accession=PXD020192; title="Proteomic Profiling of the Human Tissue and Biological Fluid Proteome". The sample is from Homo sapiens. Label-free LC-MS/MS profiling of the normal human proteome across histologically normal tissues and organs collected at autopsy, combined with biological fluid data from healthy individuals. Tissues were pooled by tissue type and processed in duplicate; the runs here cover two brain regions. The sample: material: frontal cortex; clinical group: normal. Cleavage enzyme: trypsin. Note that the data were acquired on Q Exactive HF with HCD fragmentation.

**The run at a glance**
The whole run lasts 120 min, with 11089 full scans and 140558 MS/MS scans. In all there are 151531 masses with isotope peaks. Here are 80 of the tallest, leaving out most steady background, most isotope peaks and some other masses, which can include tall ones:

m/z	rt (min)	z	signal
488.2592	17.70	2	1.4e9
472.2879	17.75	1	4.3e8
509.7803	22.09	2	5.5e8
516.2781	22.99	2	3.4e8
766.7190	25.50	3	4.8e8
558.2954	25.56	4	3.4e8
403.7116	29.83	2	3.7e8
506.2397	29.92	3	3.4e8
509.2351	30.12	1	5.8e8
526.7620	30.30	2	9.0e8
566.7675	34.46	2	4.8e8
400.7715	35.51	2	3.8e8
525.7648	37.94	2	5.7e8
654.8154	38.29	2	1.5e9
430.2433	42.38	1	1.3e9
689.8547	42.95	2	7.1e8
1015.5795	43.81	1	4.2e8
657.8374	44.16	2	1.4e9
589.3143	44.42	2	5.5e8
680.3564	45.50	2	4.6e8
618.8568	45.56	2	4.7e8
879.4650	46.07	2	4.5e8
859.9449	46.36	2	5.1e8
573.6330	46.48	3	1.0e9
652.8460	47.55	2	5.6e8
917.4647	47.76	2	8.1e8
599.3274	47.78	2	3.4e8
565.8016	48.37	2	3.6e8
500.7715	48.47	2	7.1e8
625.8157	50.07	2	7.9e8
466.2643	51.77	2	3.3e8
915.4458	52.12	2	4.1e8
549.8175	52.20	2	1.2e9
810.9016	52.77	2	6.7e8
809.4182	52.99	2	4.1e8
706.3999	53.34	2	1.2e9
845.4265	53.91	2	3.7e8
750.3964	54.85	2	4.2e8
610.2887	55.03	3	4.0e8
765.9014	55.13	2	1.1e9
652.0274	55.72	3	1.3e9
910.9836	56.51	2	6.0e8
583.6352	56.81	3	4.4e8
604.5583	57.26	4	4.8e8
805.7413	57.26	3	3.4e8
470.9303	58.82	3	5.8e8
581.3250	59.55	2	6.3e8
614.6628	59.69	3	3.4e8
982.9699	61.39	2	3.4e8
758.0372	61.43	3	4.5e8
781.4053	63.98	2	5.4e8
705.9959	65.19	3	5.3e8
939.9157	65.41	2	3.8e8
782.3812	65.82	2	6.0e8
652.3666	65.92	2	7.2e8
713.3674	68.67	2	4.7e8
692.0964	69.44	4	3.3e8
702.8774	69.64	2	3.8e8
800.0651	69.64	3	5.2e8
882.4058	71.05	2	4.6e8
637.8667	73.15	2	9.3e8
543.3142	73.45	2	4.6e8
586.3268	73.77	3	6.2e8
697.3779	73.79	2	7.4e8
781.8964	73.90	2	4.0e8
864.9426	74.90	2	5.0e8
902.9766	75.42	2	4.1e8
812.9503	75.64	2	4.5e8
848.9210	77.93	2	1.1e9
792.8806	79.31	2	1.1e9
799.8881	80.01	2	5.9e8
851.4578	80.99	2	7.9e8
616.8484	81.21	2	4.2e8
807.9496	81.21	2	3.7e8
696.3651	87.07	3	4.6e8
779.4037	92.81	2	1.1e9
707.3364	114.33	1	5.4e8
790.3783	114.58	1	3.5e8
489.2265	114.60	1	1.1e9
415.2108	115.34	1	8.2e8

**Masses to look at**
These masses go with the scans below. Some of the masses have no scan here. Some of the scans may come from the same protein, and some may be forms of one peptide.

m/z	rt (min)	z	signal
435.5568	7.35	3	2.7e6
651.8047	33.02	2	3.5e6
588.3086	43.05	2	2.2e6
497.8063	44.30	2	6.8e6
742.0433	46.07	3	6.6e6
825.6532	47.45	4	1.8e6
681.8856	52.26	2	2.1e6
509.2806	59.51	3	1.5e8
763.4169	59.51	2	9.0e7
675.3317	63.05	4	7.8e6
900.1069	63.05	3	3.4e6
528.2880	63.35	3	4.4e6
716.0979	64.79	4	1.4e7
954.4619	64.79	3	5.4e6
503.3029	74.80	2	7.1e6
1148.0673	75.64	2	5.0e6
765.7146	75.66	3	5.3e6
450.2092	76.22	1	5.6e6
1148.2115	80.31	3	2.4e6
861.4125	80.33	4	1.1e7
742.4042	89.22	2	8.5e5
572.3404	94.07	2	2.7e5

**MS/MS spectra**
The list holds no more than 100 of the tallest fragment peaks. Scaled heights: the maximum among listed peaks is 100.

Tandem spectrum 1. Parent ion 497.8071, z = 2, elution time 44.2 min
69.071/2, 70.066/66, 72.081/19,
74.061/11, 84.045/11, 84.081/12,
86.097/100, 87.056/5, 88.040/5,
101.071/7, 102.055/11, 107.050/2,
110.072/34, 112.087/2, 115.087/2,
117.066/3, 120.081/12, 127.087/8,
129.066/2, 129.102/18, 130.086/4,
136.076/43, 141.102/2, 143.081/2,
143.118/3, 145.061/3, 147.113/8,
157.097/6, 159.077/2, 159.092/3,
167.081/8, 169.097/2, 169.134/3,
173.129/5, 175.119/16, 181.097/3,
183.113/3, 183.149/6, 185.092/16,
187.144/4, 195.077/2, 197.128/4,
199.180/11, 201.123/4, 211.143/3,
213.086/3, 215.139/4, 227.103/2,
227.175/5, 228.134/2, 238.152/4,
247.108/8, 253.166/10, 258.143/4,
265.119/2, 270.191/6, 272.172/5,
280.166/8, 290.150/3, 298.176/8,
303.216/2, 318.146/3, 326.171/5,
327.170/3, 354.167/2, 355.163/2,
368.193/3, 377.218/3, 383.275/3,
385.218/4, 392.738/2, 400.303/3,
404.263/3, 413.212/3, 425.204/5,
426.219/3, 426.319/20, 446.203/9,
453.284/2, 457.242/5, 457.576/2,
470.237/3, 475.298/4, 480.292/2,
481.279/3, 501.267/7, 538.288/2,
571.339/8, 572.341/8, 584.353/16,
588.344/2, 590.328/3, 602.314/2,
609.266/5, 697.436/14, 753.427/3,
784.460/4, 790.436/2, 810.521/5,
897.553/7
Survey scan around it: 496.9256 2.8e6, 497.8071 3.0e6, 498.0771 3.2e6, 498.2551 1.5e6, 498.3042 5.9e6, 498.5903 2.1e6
ID: PSLIPPSKR
Match confidence: 99%
Peak annotations: imm(P) at 70.066 | imm(K-NH3) at 84.081 | imm(L/I) at 86.097 | imm(R-NH3) at 112.087 | a2 at 157.097 | b2-H2O at 167.081 | y1 at 175.119 | b2 at 185.092 | b3-H2O at 280.166 | b3 at 298.176 | y2 at 303.216 | y5 at 584.353 | y6 at 697.436 | y7 at 810.521 | y8 at 897.553

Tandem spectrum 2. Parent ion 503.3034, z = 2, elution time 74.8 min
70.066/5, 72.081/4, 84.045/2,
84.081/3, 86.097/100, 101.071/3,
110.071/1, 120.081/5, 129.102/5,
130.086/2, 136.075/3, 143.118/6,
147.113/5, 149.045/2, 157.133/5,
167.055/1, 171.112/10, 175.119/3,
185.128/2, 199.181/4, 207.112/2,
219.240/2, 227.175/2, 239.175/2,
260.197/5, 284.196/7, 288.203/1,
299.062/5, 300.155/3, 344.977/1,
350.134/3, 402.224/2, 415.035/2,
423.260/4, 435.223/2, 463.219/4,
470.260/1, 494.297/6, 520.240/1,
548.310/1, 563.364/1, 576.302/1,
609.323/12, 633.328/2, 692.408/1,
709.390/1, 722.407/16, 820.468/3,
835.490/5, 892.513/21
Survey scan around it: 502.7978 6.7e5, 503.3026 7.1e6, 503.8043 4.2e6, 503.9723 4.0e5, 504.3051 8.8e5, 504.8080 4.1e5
ID: LGLLDAYLK
Match confidence: 99%
Peak annotations: imm(K-NH3) at 84.081 | imm(L/I) at 86.097 | y1-H2O at 129.102 | y1-NH3 at 130.086 | imm(Y) at 136.075 | a2 at 143.118 | y1 at 147.113 | b2 at 171.112 | internal LL-CO at 199.181 | internal LL at 227.175 | y2 at 260.197 | b3 at 284.196 | internal LDA at 300.155 | internal DAY at 350.134 | y3 at 423.260 | internal LDAY at 463.219 | y4 at 494.297 | y5 at 609.323 | y6 at 722.407 | y7 at 835.490 | y8 at 892.513

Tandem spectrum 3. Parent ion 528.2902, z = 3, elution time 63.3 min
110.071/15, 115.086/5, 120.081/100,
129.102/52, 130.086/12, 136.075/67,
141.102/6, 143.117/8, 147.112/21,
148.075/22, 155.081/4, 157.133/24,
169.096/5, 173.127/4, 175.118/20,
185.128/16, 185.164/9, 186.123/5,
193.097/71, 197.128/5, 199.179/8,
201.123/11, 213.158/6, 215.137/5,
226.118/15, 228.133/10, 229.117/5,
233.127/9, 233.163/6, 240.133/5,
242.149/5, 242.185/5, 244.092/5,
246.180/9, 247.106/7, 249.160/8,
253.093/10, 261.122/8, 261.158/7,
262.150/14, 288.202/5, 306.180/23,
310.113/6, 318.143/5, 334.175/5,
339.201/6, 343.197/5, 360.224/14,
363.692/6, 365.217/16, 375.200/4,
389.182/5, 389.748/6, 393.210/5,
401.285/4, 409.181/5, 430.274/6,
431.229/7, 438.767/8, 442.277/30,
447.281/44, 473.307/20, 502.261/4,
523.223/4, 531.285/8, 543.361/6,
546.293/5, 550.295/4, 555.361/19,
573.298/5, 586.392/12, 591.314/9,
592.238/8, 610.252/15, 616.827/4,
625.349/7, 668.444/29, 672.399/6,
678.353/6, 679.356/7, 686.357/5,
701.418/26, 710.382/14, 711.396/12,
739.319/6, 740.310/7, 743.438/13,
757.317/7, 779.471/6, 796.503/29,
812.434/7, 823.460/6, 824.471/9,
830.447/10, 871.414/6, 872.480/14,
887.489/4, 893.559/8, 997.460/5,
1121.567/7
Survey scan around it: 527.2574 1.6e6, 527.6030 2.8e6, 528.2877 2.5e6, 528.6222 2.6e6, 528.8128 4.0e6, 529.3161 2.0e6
ID: [+57.0215]-YLKEYQDLLNVK
Match confidence: 70%
Other contenders: other [30%]
Peak annotations: y1-H2O at 129.102 | y1-NH3 at 130.086 | imm(Y) at 136.075 | y1 at 147.112 | a1 at 193.097 | y2 at 246.180 | a2 at 306.180 | b2 at 334.175 | y3-NH3 at 343.197 | y3 at 360.224 | y4 at 473.307 | b4-H2O at 573.298 | y5 at 586.392 | b4 at 591.314 | y10-NH3++ at 616.827 | y6 at 701.418 | b7 at 997.460

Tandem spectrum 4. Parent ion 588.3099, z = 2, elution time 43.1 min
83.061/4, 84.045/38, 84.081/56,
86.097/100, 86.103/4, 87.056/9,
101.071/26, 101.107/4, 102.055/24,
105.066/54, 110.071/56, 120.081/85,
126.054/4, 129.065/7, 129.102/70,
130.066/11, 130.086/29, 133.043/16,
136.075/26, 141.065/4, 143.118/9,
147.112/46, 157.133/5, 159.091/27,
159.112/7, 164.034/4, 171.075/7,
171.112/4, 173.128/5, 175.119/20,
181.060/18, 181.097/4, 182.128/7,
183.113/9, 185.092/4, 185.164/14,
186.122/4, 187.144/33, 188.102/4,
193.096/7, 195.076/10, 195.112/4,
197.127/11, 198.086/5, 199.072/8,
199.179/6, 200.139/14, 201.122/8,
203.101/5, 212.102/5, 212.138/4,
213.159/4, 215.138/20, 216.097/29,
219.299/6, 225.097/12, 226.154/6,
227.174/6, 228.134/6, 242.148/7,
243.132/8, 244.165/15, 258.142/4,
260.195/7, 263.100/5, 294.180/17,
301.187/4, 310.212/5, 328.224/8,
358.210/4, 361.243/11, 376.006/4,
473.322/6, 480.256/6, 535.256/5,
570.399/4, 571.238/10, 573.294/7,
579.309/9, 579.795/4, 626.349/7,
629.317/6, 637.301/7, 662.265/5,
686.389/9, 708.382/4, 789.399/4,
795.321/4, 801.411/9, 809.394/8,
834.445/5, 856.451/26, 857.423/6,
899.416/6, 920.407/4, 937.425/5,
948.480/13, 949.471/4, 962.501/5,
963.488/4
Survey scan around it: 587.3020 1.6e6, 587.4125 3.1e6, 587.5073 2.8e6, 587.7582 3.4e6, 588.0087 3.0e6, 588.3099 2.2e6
ID: QVFDLSQGGPK
Match confidence: 90%
Peak annotations: imm(Q-NH3) at 84.045 | imm(K-NH3) at 84.081 | imm(L/I) at 86.097 | a1 at 101.071 | imm(K) at 101.107 | imm(F) at 120.081 | y1-H2O at 129.102 | y1-NH3 at 130.086 | y1 at 147.112 | a2 at 200.139 | internal GGP at 212.102 | y2-H2O at 226.154 | b2 at 228.134 | y2 at 244.165 | y3 at 301.187 | y4 at 358.210 | y6 at 573.294 | parent-H2O++ at 579.309 | parent-NH3++ at 579.795 | y7 at 686.389 | y8 at 801.411 | b8-H2O at 857.423 | y9 at 948.480

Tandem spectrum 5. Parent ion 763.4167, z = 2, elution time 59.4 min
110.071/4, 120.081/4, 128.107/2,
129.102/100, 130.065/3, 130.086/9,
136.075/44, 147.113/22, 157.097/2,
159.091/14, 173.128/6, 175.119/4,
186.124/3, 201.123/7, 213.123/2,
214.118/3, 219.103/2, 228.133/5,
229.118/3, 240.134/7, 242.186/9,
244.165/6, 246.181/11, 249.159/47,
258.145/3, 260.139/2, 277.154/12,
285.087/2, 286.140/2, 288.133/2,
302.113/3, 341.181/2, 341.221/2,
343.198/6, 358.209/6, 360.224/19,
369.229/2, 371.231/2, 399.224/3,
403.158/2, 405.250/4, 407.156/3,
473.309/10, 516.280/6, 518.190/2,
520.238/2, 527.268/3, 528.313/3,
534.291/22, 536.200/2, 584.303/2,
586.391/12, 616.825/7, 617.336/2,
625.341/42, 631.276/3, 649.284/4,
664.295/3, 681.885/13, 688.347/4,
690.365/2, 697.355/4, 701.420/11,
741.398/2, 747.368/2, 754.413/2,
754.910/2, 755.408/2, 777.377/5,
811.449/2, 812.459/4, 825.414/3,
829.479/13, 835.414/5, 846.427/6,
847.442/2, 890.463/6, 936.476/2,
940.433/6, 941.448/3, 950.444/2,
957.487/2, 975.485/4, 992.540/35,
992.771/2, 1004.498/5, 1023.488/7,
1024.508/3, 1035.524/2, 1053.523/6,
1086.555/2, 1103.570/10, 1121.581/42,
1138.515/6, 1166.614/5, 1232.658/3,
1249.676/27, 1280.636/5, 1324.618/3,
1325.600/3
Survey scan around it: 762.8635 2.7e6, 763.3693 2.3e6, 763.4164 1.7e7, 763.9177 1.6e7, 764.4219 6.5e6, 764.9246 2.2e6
ID: YLKEYQDLLNVK
Match confidence: 99%
Peak annotations: y1-H2O at 129.102 | y1-NH3 at 130.086 | imm(Y) at 136.075 | y1 at 147.113 | internal NV-CO at 186.124 | internal NV at 214.118 | internal LN at 228.133 | internal DL at 229.118 | internal KE-H2O at 240.134 | internal LK at 242.186 | y2 at 246.181 | a2 at 249.159 | internal KE at 258.145 | b2 at 277.154 | y3-NH3 at 343.198 | y3 at 360.224 | internal LKE at 371.231 | b3 at 405.250 | internal YQD at 407.156 | y4 at 473.309 | b4-H2O at 516.280 | internal YQDL at 520.238 | b8++ at 527.268 | b4 at 534.291 | internal EYQD at 536.200 | y5 at 586.391 | y10-NH3++ at 616.825 | y10++ at 625.341 | y11++ at 681.885 | b11++ at 690.365 | b5 at 697.355 | y6 at 701.420 | parent-H2O++ at 754.413 | parent-NH3++ at 754.910 | parent-NH3++ isotope at 755.408 | b6 at 825.414 | y7 at 829.479 | b7 at 940.433 | y8 at 992.540 | b8 at 1053.523 | y9-H2O at 1103.570 | y9 at 1121.581 | b9 at 1166.614 | y10-NH3 at 1232.658 | y10 at 1249.676
Probably mixed in: VTWDSTFC[+57.0215]AVNPK [z=2] - b2 at 201.123 | y2 at 244.165 | y3 at 358.209 | y5 at 528.313 | y6 at 688.347 | y7 at 835.414 | y9 at 1023.488 | y10 at 1138.515

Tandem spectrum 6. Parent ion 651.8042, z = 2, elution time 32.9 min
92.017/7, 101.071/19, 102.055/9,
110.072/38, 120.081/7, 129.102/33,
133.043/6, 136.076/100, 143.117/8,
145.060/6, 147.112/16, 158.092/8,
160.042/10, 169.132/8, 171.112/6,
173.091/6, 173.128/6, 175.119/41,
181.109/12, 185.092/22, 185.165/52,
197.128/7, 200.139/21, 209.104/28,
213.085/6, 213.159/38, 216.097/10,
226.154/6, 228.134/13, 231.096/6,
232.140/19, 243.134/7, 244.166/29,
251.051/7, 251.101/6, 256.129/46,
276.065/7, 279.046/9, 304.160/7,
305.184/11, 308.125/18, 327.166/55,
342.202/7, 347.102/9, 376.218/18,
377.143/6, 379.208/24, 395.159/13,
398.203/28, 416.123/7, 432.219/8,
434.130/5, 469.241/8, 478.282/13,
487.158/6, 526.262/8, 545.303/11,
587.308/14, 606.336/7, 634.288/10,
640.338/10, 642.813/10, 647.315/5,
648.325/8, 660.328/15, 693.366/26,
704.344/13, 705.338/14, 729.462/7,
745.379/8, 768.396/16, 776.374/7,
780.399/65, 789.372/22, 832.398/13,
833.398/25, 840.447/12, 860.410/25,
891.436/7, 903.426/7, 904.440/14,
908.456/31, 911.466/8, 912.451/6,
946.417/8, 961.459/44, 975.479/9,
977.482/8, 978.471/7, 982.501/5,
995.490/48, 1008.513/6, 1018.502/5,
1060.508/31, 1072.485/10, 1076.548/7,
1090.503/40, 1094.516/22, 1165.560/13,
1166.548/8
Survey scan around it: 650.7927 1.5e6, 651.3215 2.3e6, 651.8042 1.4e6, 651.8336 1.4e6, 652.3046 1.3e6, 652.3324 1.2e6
ID: SGYSQSSQVFGR
Match confidence: 99%
Peak annotations: imm(Q) at 101.071 | imm(F) at 120.081 | imm(Y) at 136.076 | b2 at 145.060 | y1-NH3 at 158.092 | y1 at 175.119 | y2 at 232.140 | b3 at 308.125 | b4-H2O at 377.143 | y3 at 379.208 | b4 at 395.159 | y4 at 478.282 | y5 at 606.336 | y6 at 693.366 | y7 at 780.399 | y8-NH3 at 891.436 | y8 at 908.456 | y9-H2O at 977.482 | y9-NH3 at 978.471 | y9 at 995.490

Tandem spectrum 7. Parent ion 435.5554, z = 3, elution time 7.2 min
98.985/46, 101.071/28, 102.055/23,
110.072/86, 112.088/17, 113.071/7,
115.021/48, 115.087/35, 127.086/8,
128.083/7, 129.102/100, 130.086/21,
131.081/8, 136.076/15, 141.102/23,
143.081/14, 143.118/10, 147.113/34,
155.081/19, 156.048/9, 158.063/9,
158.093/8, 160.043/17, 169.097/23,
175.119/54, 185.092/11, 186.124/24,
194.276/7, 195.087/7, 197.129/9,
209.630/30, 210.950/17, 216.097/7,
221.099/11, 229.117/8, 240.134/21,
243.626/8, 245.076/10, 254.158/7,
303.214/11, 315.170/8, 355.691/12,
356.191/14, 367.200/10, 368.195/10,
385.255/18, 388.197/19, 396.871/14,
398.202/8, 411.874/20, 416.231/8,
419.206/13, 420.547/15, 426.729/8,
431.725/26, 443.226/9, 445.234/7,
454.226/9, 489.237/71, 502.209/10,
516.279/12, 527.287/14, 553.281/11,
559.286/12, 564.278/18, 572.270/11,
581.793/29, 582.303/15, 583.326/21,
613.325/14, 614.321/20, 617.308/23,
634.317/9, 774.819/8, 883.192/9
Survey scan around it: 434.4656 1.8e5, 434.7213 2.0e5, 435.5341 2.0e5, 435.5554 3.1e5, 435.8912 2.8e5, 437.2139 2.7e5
ID: AAK[+57.0215]DEVSESRR
Match confidence: 65%
Other contenders: [+57.0215]-AAKDEVSESRR [10%]; other [25%]
The doubt is over which residue is modified.
Peak annotations (first sequence): imm(E) at 102.055 | imm(R-NH3) at 112.088 | a2 at 115.087 | b2 at 143.081 | y1-NH3 at 158.093 | y1 at 175.119 | y3++ at 209.630 | y6++ at 367.200 | y9+++ at 388.197 | y7++ at 431.725 | b4 at 443.226 | y8++ at 489.237 | b5 at 572.270 | y9++ at 581.793 | y10++ at 617.308 | y5 at 634.317

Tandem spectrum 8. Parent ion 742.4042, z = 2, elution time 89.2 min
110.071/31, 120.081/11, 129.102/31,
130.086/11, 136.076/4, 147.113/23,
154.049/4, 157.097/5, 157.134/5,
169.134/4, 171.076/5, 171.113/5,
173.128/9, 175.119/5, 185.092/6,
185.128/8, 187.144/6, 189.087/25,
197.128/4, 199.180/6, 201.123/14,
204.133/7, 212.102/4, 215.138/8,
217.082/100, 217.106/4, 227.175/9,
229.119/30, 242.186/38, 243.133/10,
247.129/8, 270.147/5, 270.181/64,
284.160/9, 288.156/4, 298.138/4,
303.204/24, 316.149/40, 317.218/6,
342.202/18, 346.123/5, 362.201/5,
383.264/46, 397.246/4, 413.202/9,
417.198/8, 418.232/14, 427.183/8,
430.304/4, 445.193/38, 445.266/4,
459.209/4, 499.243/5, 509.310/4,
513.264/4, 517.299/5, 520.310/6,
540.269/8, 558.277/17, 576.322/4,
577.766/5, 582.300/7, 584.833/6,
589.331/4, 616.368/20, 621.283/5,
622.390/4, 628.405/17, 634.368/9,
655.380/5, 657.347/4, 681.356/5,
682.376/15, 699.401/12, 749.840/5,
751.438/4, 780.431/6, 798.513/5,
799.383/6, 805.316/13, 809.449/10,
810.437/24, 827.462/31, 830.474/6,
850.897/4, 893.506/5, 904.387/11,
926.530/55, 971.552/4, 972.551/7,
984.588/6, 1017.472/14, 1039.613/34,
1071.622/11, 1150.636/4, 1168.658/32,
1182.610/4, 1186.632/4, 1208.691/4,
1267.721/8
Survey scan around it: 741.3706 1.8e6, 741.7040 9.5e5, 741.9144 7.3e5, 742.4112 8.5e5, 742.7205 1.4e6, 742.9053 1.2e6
ID: SPVEVAQ[+0.9840]DVLAAVGK
Match confidence: 30%
Other contenders: other [70%]
Peak annotations: y1-H2O at 129.102 | y1-NH3 at 130.086 | y1 at 147.113 | a2 at 157.097 | b2 at 185.092 | y2 at 204.133 | b3 at 284.160 | y3 at 303.204 | b4 at 413.202 | y10 at 972.551 | y11 at 1071.622

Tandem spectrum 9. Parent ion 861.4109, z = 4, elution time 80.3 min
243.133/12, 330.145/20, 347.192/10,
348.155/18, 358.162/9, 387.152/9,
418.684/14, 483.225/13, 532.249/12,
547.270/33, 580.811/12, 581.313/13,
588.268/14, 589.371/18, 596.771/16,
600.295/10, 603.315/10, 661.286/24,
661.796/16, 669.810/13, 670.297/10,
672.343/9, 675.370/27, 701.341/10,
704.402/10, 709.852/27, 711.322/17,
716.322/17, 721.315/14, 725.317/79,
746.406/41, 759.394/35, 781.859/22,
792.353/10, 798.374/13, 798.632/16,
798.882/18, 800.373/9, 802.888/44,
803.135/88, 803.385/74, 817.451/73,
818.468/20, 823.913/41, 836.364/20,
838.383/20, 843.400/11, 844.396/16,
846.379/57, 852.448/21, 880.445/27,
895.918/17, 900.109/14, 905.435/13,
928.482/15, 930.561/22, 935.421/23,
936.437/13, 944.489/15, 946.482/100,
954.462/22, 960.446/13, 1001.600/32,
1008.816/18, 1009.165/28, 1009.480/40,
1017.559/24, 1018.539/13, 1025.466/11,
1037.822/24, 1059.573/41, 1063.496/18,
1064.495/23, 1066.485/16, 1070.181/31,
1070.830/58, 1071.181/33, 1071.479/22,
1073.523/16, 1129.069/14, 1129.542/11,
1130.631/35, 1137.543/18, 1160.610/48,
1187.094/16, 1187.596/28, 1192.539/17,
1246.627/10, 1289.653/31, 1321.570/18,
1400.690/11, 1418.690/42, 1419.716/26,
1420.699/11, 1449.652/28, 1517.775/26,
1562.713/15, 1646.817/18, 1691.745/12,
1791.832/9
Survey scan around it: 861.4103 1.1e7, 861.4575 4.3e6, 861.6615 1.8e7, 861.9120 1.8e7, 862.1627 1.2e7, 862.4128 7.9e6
ID: SFPSYYTSHVQEEQIEVEETIEAAKAEEAK
Match confidence: 99%
Peak annotations: internal PSY-H2O at 330.145 | y3 at 347.192 | internal PSY at 348.155 | internal EVE at 358.162 | internal QEE at 387.152 | y5 at 547.270 | y11++ at 580.811 | y11++ isotope at 581.313 | y6 at 675.370 | y13-NH3++ at 701.341 | y13++ at 709.852 | y7 at 746.406 | y14++ at 759.394 | y28++++ at 802.888 | y28++++ isotope at 803.135 | y28++++ 2nd isotope at 803.385 | y8 at 817.451 | y15++ at 823.913 | b7 at 846.379 | y16++ at 880.445 | y24+++ at 900.109 | y9-H2O at 928.482 | y17++ at 944.489 | y9 at 946.482 | y25+++ at 954.462 | y26+++ at 1008.816 | y27+++ at 1037.822 | y10 at 1059.573 | y28+++ at 1070.181 | y19++ at 1073.523 | y20++ at 1137.543 | y11 at 1160.610 | y21++ at 1187.094 | y21++ isotope at 1187.596 | b20++ at 1192.539 | y22-H2O++ at 1246.627 | y12 at 1289.653 | y13-H2O at 1400.690 | y13 at 1418.690 | y14 at 1517.775 | y15 at 1646.817
Probably mixed in: GFGSDKEAILDIITSR [z=2] - y5 at 589.371 | b7 at 721.315 | b8 at 792.353 | b9 at 905.435 | y8 at 930.561 | y9 at 1001.600

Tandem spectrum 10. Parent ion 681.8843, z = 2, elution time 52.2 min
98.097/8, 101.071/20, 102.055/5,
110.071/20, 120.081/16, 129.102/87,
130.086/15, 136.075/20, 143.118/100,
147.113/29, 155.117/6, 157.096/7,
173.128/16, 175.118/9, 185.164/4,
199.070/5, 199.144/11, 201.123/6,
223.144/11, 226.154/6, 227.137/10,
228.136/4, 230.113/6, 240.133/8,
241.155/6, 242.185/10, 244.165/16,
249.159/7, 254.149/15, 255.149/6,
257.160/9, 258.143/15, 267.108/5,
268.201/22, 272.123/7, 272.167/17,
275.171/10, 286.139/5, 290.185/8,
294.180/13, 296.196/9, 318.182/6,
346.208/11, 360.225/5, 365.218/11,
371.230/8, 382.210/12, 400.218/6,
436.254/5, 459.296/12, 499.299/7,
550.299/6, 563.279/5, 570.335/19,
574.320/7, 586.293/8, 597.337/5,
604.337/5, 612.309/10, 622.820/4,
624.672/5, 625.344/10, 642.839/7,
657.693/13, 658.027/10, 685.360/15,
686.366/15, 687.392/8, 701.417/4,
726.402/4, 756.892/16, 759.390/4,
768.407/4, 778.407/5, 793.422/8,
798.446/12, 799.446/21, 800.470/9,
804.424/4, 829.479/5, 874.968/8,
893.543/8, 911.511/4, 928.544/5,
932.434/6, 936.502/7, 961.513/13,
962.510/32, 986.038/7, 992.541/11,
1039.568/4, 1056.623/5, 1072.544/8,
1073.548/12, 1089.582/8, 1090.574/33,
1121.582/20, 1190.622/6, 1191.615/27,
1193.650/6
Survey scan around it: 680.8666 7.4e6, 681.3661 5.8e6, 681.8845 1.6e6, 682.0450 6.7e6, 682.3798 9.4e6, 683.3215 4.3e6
Relative to scan 5, this peptide measures about 163.06 Da lighter. The peaks in common include scan 5's y1, y3, y6, y7, y8, y9 and y10++. Moved by the same mass: that scan's b3 to 242.185 (b2 here), b4 to 371.230 (b3 here).
ID: LKEYQDLLNVK
Match confidence: 90%
Peak annotations: imm(Q) at 101.071 | imm(E) at 102.055 | y1-H2O at 129.102 | y1-NH3 at 130.086 | imm(Y) at 136.075 | y1 at 147.113 | b2 at 242.185 | y3 at 360.225 | b3 at 371.230 | b9-H2O++ at 550.299 | y10++ at 625.344 | y6 at 701.417 | y7 at 829.479 | y8 at 992.541 | y9 at 1121.582

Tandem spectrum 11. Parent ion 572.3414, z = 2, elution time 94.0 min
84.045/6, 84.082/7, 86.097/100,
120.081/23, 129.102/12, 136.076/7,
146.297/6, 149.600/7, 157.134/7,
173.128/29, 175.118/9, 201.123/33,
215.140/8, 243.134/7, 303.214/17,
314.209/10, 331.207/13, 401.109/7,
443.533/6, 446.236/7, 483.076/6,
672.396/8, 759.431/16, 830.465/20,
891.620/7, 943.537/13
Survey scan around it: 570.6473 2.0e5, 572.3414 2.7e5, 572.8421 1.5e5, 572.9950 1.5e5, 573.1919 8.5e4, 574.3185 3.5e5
ID: SLLASLLDGVR
Match confidence: 99%
Peak annotations: imm(L/I) at 86.097 | a2 at 173.128 | y1 at 175.118 | b2 at 201.123 | b3 at 314.209 | y3 at 331.207 | y4 at 446.236 | y6 at 672.396 | y7 at 759.431 | y8 at 830.465

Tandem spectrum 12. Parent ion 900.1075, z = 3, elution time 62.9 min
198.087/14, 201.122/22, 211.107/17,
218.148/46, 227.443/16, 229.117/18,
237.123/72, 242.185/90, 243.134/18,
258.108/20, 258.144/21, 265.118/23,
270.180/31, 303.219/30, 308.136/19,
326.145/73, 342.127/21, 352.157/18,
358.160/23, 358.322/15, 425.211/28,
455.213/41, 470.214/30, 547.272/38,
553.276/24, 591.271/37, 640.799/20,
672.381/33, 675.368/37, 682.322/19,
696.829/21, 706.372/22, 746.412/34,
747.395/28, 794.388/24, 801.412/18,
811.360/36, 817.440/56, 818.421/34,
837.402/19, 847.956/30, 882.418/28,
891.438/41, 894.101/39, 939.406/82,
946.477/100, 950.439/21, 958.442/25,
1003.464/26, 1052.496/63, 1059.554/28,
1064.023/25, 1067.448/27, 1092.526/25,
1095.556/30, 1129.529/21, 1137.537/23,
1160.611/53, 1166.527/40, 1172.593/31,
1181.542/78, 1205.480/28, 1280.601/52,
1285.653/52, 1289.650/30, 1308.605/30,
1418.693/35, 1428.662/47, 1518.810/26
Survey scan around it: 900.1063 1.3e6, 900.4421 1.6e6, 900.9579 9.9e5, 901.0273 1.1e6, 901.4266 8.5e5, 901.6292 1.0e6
Relative to scan 9, this peptide measures about 744.31 Da lighter. Shared peaks include that scan's y7, y8, y9, y10, y11, y12, y13 and y20++.
ID: TSHVQEEQIEVEETIEAAKAEEAK
Match confidence: 99%
Peak annotations: y2-NH3 at 201.122 | internal EV-H2O at 211.107 | y2 at 218.148 | internal EV at 229.117 | internal IE at 243.134 | internal QE at 258.108 | b3-H2O at 308.136 | b3 at 326.145 | internal EVE at 358.160 | b4 at 425.211 | b8++ at 470.214 | y5 at 547.272 | b5 at 553.276 | b10++ at 591.271 | b11++ at 640.799 | y6 at 675.368 | b6 at 682.322 | b12-NH3++ at 696.829 | y7 at 746.412 | b7 at 811.360 | y8 at 817.440 | parent-H2O+++ at 894.101 | b8 at 939.406 | y9 at 946.477 | b18-H2O++ at 1003.464 | b9 at 1052.496 | y10 at 1059.554 | y20++ at 1137.537 | y11 at 1160.611 | b10 at 1181.542 | b11 at 1280.601 | y12 at 1289.650 | y13 at 1418.693

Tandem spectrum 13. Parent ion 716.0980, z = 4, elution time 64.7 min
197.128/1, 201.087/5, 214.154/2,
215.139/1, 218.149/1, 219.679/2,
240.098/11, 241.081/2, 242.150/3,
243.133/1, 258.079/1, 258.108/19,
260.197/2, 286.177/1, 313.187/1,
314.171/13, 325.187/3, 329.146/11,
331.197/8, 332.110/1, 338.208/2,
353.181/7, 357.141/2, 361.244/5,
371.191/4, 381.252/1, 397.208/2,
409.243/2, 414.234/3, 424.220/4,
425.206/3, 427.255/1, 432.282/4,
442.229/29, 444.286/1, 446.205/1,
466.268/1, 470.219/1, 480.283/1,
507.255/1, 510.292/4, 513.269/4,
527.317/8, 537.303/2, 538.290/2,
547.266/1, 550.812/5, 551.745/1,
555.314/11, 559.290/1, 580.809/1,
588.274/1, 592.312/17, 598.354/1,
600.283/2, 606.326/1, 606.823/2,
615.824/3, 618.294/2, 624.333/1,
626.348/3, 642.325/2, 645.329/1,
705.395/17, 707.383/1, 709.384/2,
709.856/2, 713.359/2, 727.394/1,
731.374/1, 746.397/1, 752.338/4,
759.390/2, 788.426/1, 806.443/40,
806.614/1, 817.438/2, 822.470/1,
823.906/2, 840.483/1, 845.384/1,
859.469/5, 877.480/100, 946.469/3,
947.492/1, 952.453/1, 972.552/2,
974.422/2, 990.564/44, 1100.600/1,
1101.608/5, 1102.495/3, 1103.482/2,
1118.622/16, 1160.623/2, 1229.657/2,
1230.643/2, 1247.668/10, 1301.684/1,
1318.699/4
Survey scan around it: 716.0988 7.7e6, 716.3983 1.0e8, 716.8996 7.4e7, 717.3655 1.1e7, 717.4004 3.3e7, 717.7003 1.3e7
Relative to scan 12, the neutral mass is about 163.06 Da heavier. Recurring here: that scan's y2, y5, y7, y8, y9 and y11. Moved by the same mass, divided by the ion's charge: scan 12's b4 to 588.274 (b5 here), b6 to 845.384 (b7 here), b7 to 974.422 (b8 here), b8++ to 551.745 (b9++ here).
ID: YTSHVQEEQIEVEETIEAAKAEEAK
Match confidence: 90%
Peak annotations: y2 at 218.149 | y5 at 547.266 | b9++ at 551.745 | y11++ at 580.809 | b5 at 588.274 | y12++ at 645.329 | y13++ at 709.856 | y7 at 746.397 | y14++ at 759.390 | y8 at 817.438 | y15++ at 823.906 | b7 at 845.384 | y9 at 946.469 | b8 at 974.422 | b9 at 1102.495 | y11 at 1160.623

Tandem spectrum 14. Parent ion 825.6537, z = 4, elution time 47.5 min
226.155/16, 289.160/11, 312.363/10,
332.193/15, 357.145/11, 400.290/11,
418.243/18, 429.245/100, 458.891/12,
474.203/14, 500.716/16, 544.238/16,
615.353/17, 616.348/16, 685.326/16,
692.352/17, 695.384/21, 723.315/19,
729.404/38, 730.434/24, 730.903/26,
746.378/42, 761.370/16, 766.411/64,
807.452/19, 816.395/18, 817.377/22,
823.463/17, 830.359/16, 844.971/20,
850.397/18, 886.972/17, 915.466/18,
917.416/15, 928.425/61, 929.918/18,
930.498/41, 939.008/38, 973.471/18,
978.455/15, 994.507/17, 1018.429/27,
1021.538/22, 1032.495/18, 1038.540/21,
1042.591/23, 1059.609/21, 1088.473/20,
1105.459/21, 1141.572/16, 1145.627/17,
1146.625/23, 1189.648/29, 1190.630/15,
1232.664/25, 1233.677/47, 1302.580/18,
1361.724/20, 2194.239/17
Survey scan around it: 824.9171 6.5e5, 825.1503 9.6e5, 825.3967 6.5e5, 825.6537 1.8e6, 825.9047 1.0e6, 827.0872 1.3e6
ID: STPKEDDSSASTSQSTRAASIFGGAKPVDTAAR isolated at M+3
Match confidence: 60%
Other contenders: STPKEDDSSASTSQ[+0.9840]STRAASIFGGAKPVDTAAR isolated at M+2 [30%]
Deamidation and a 13C precursor both add about 1 Da.
Peak annotations (first sequence): y4 at 418.243 | y8++ at 429.245 | b9++ at 474.203 | b10-H2O++ at 500.716 | b11-H2O++ at 544.238 | y14++ at 695.384 | y15++ at 730.903 | y16++ at 766.411 | b10 at 1018.429 | b11 at 1105.459 | y12 at 1189.648

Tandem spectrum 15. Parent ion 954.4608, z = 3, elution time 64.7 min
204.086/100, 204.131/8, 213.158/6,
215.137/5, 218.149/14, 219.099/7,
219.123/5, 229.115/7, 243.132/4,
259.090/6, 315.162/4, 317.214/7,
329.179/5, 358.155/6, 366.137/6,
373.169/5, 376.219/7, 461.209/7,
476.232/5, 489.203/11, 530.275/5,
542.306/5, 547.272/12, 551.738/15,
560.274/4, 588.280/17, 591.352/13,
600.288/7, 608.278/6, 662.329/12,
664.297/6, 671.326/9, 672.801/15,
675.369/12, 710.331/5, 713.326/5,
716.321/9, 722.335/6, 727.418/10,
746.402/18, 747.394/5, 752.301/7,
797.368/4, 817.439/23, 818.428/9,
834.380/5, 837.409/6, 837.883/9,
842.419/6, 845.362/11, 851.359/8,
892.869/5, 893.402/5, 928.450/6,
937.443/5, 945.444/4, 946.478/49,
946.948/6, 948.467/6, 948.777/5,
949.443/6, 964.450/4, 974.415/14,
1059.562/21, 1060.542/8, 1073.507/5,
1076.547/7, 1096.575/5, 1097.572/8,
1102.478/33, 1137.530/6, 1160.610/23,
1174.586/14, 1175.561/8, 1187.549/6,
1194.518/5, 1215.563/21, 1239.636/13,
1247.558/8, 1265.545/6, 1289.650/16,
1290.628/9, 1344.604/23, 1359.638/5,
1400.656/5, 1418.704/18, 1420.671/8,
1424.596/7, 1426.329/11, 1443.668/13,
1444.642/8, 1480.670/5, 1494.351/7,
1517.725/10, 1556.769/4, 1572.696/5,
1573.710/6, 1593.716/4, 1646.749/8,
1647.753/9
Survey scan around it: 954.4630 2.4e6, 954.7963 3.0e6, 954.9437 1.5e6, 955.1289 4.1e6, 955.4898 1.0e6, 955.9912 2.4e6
Same neutral mass as scan 13, in a different charge state and at about the same time. Recurring here: scan 13's b9, b9++, y2, y5, y7, y8, y9 and y11.
ID: YTSHVQEEQIEVEETIEAAKAEEAK
Match confidence: 99%
Peak annotations: internal TI at 215.137 | y2 at 218.149 | internal EV at 229.115 | internal IE at 243.132 | internal EE at 259.090 | y3-H2O at 329.179 | a4 at 461.209 | y4 at 476.232 | b4 at 489.203 | y10++ at 530.275 | y5 at 547.272 | b9++ at 551.738 | b5 at 588.280 | b10++ at 608.278 | b11-NH3++ at 664.297 | b11++ at 672.801 | y6 at 675.369 | b12-H2O++ at 713.326 | b6 at 716.321 | b12++ at 722.335 | y7 at 746.402 | y8 at 817.439 | y22+++ at 837.409 | b7 at 845.362 | b15-NH3++ at 893.402 | y9-H2O at 928.450 | y9 at 946.478 | parent-H2O+++ at 948.467 | parent-NH3+++ at 948.777 | b16-H2O++ at 949.443 | b8 at 974.415 | y10 at 1059.562 | y19++ at 1073.507 | b9 at 1102.478 | y20++ at 1137.530 | y11 at 1160.610 | b10 at 1215.563 | y12 at 1289.650 | y23-NH3++ at 1290.628 | b11 at 1344.604 | y13-H2O at 1400.656 | y13 at 1418.704 | b12 at 1443.668 | b13 at 1572.696 | b13 isotope at 1573.710

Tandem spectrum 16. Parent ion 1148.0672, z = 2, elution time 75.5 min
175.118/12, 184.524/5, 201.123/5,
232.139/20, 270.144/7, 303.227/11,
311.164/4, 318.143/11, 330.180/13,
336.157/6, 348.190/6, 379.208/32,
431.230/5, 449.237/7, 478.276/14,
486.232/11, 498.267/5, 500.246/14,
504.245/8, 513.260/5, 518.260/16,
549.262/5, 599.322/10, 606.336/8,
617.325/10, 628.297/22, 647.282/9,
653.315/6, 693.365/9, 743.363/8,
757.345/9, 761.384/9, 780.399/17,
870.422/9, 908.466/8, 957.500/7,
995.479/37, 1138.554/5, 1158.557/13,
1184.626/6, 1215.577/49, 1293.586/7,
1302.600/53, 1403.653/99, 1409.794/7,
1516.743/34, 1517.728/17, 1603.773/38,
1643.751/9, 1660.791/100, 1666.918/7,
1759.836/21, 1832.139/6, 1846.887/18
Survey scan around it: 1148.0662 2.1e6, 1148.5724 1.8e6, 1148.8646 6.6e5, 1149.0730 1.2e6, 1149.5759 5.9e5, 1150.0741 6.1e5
Against scan 6, the neutral mass is about 992.53 Da heavier. Recurring here: that scan's y2, y3, y4, y5, y6, y7, y8 and y9.
ID: LSFTSVGSITSGYSQSSQVFGR
Match confidence: 99%
Peak annotations: y1 at 175.118 | b2 at 201.123 | y2 at 232.139 | internal SFT-H2O at 318.143 | b3-H2O at 330.180 | internal SFT at 336.157 | b3 at 348.190 | y3 at 379.208 | b4-H2O at 431.230 | b4 at 449.237 | y4 at 478.276 | b5-H2O at 518.260 | y5 at 606.336 | b6-H2O at 617.325 | y6 at 693.365 | b8-H2O at 761.384 | y7 at 780.399 | y8 at 908.466 | y9 at 995.479 | y10 at 1158.557 | y11 at 1215.577 | y12 at 1302.600 | y13 at 1403.653 | y14 at 1516.743 | y15 at 1603.773 | y16-NH3 at 1643.751 | y16 at 1660.791 | y17 at 1759.836 | y18 at 1846.887

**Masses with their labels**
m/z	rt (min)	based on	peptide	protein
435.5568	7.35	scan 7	AAK[+57.0215]DEVSESRR (uncertain)	NEFL, if the peptide is right
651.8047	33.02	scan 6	SGYSQSSQVFGR	NEFL
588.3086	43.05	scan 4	QVFDLSQGGPK	DGKZ
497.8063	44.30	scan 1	PSLIPPSKR	EPS15L1
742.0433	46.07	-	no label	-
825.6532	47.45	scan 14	STPKEDDSSASTSQSTRAASIFGGAKPVDTAAR isolated at M+3 (uncertain)	EIF4B
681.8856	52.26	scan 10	LKEYQDLLNVK	NEFL
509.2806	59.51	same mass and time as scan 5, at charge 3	YLKEYQDLLNVK	NEFL
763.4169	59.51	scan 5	YLKEYQDLLNVK	NEFL
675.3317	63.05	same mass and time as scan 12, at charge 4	TSHVQEEQIEVEETIEAAKAEEAK	NEFL
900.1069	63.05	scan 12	TSHVQEEQIEVEETIEAAKAEEAK	NEFL
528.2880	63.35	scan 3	[+57.0215]-YLKEYQDLLNVK (uncertain)	NEFL, if the peptide is right
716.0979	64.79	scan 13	YTSHVQEEQIEVEETIEAAKAEEAK	NEFL
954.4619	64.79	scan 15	YTSHVQEEQIEVEETIEAAKAEEAK	NEFL
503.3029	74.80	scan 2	LGLLDAYLK	EEF1G
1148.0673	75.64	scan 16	LSFTSVGSITSGYSQSSQVFGR	NEFL
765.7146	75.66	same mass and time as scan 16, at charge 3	LSFTSVGSITSGYSQSSQVFGR	NEFL
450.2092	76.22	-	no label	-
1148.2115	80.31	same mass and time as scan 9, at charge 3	SFPSYYTSHVQEEQIEVEETIEAAKAEEAK	NEFL
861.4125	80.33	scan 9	SFPSYYTSHVQEEQIEVEETIEAAKAEEAK	NEFL
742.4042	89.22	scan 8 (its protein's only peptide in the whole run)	SPVEVAQ[+0.9840]DVLAAVGK (only a guess)	DHRS7B, if the peptide is right (rests on one peptide)
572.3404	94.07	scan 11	SLLASLLDGVR	DNAJC13

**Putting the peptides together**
- Scans 5, 6, 9, 10, 12, 13, 15 and 16: 7 peptides of Neurofilament light polypeptide (NEFL, P07196). These scans cover residues 368-379, 400-421 and 438-467 of its 543 residues. Scans 3 and 7 may belong here too.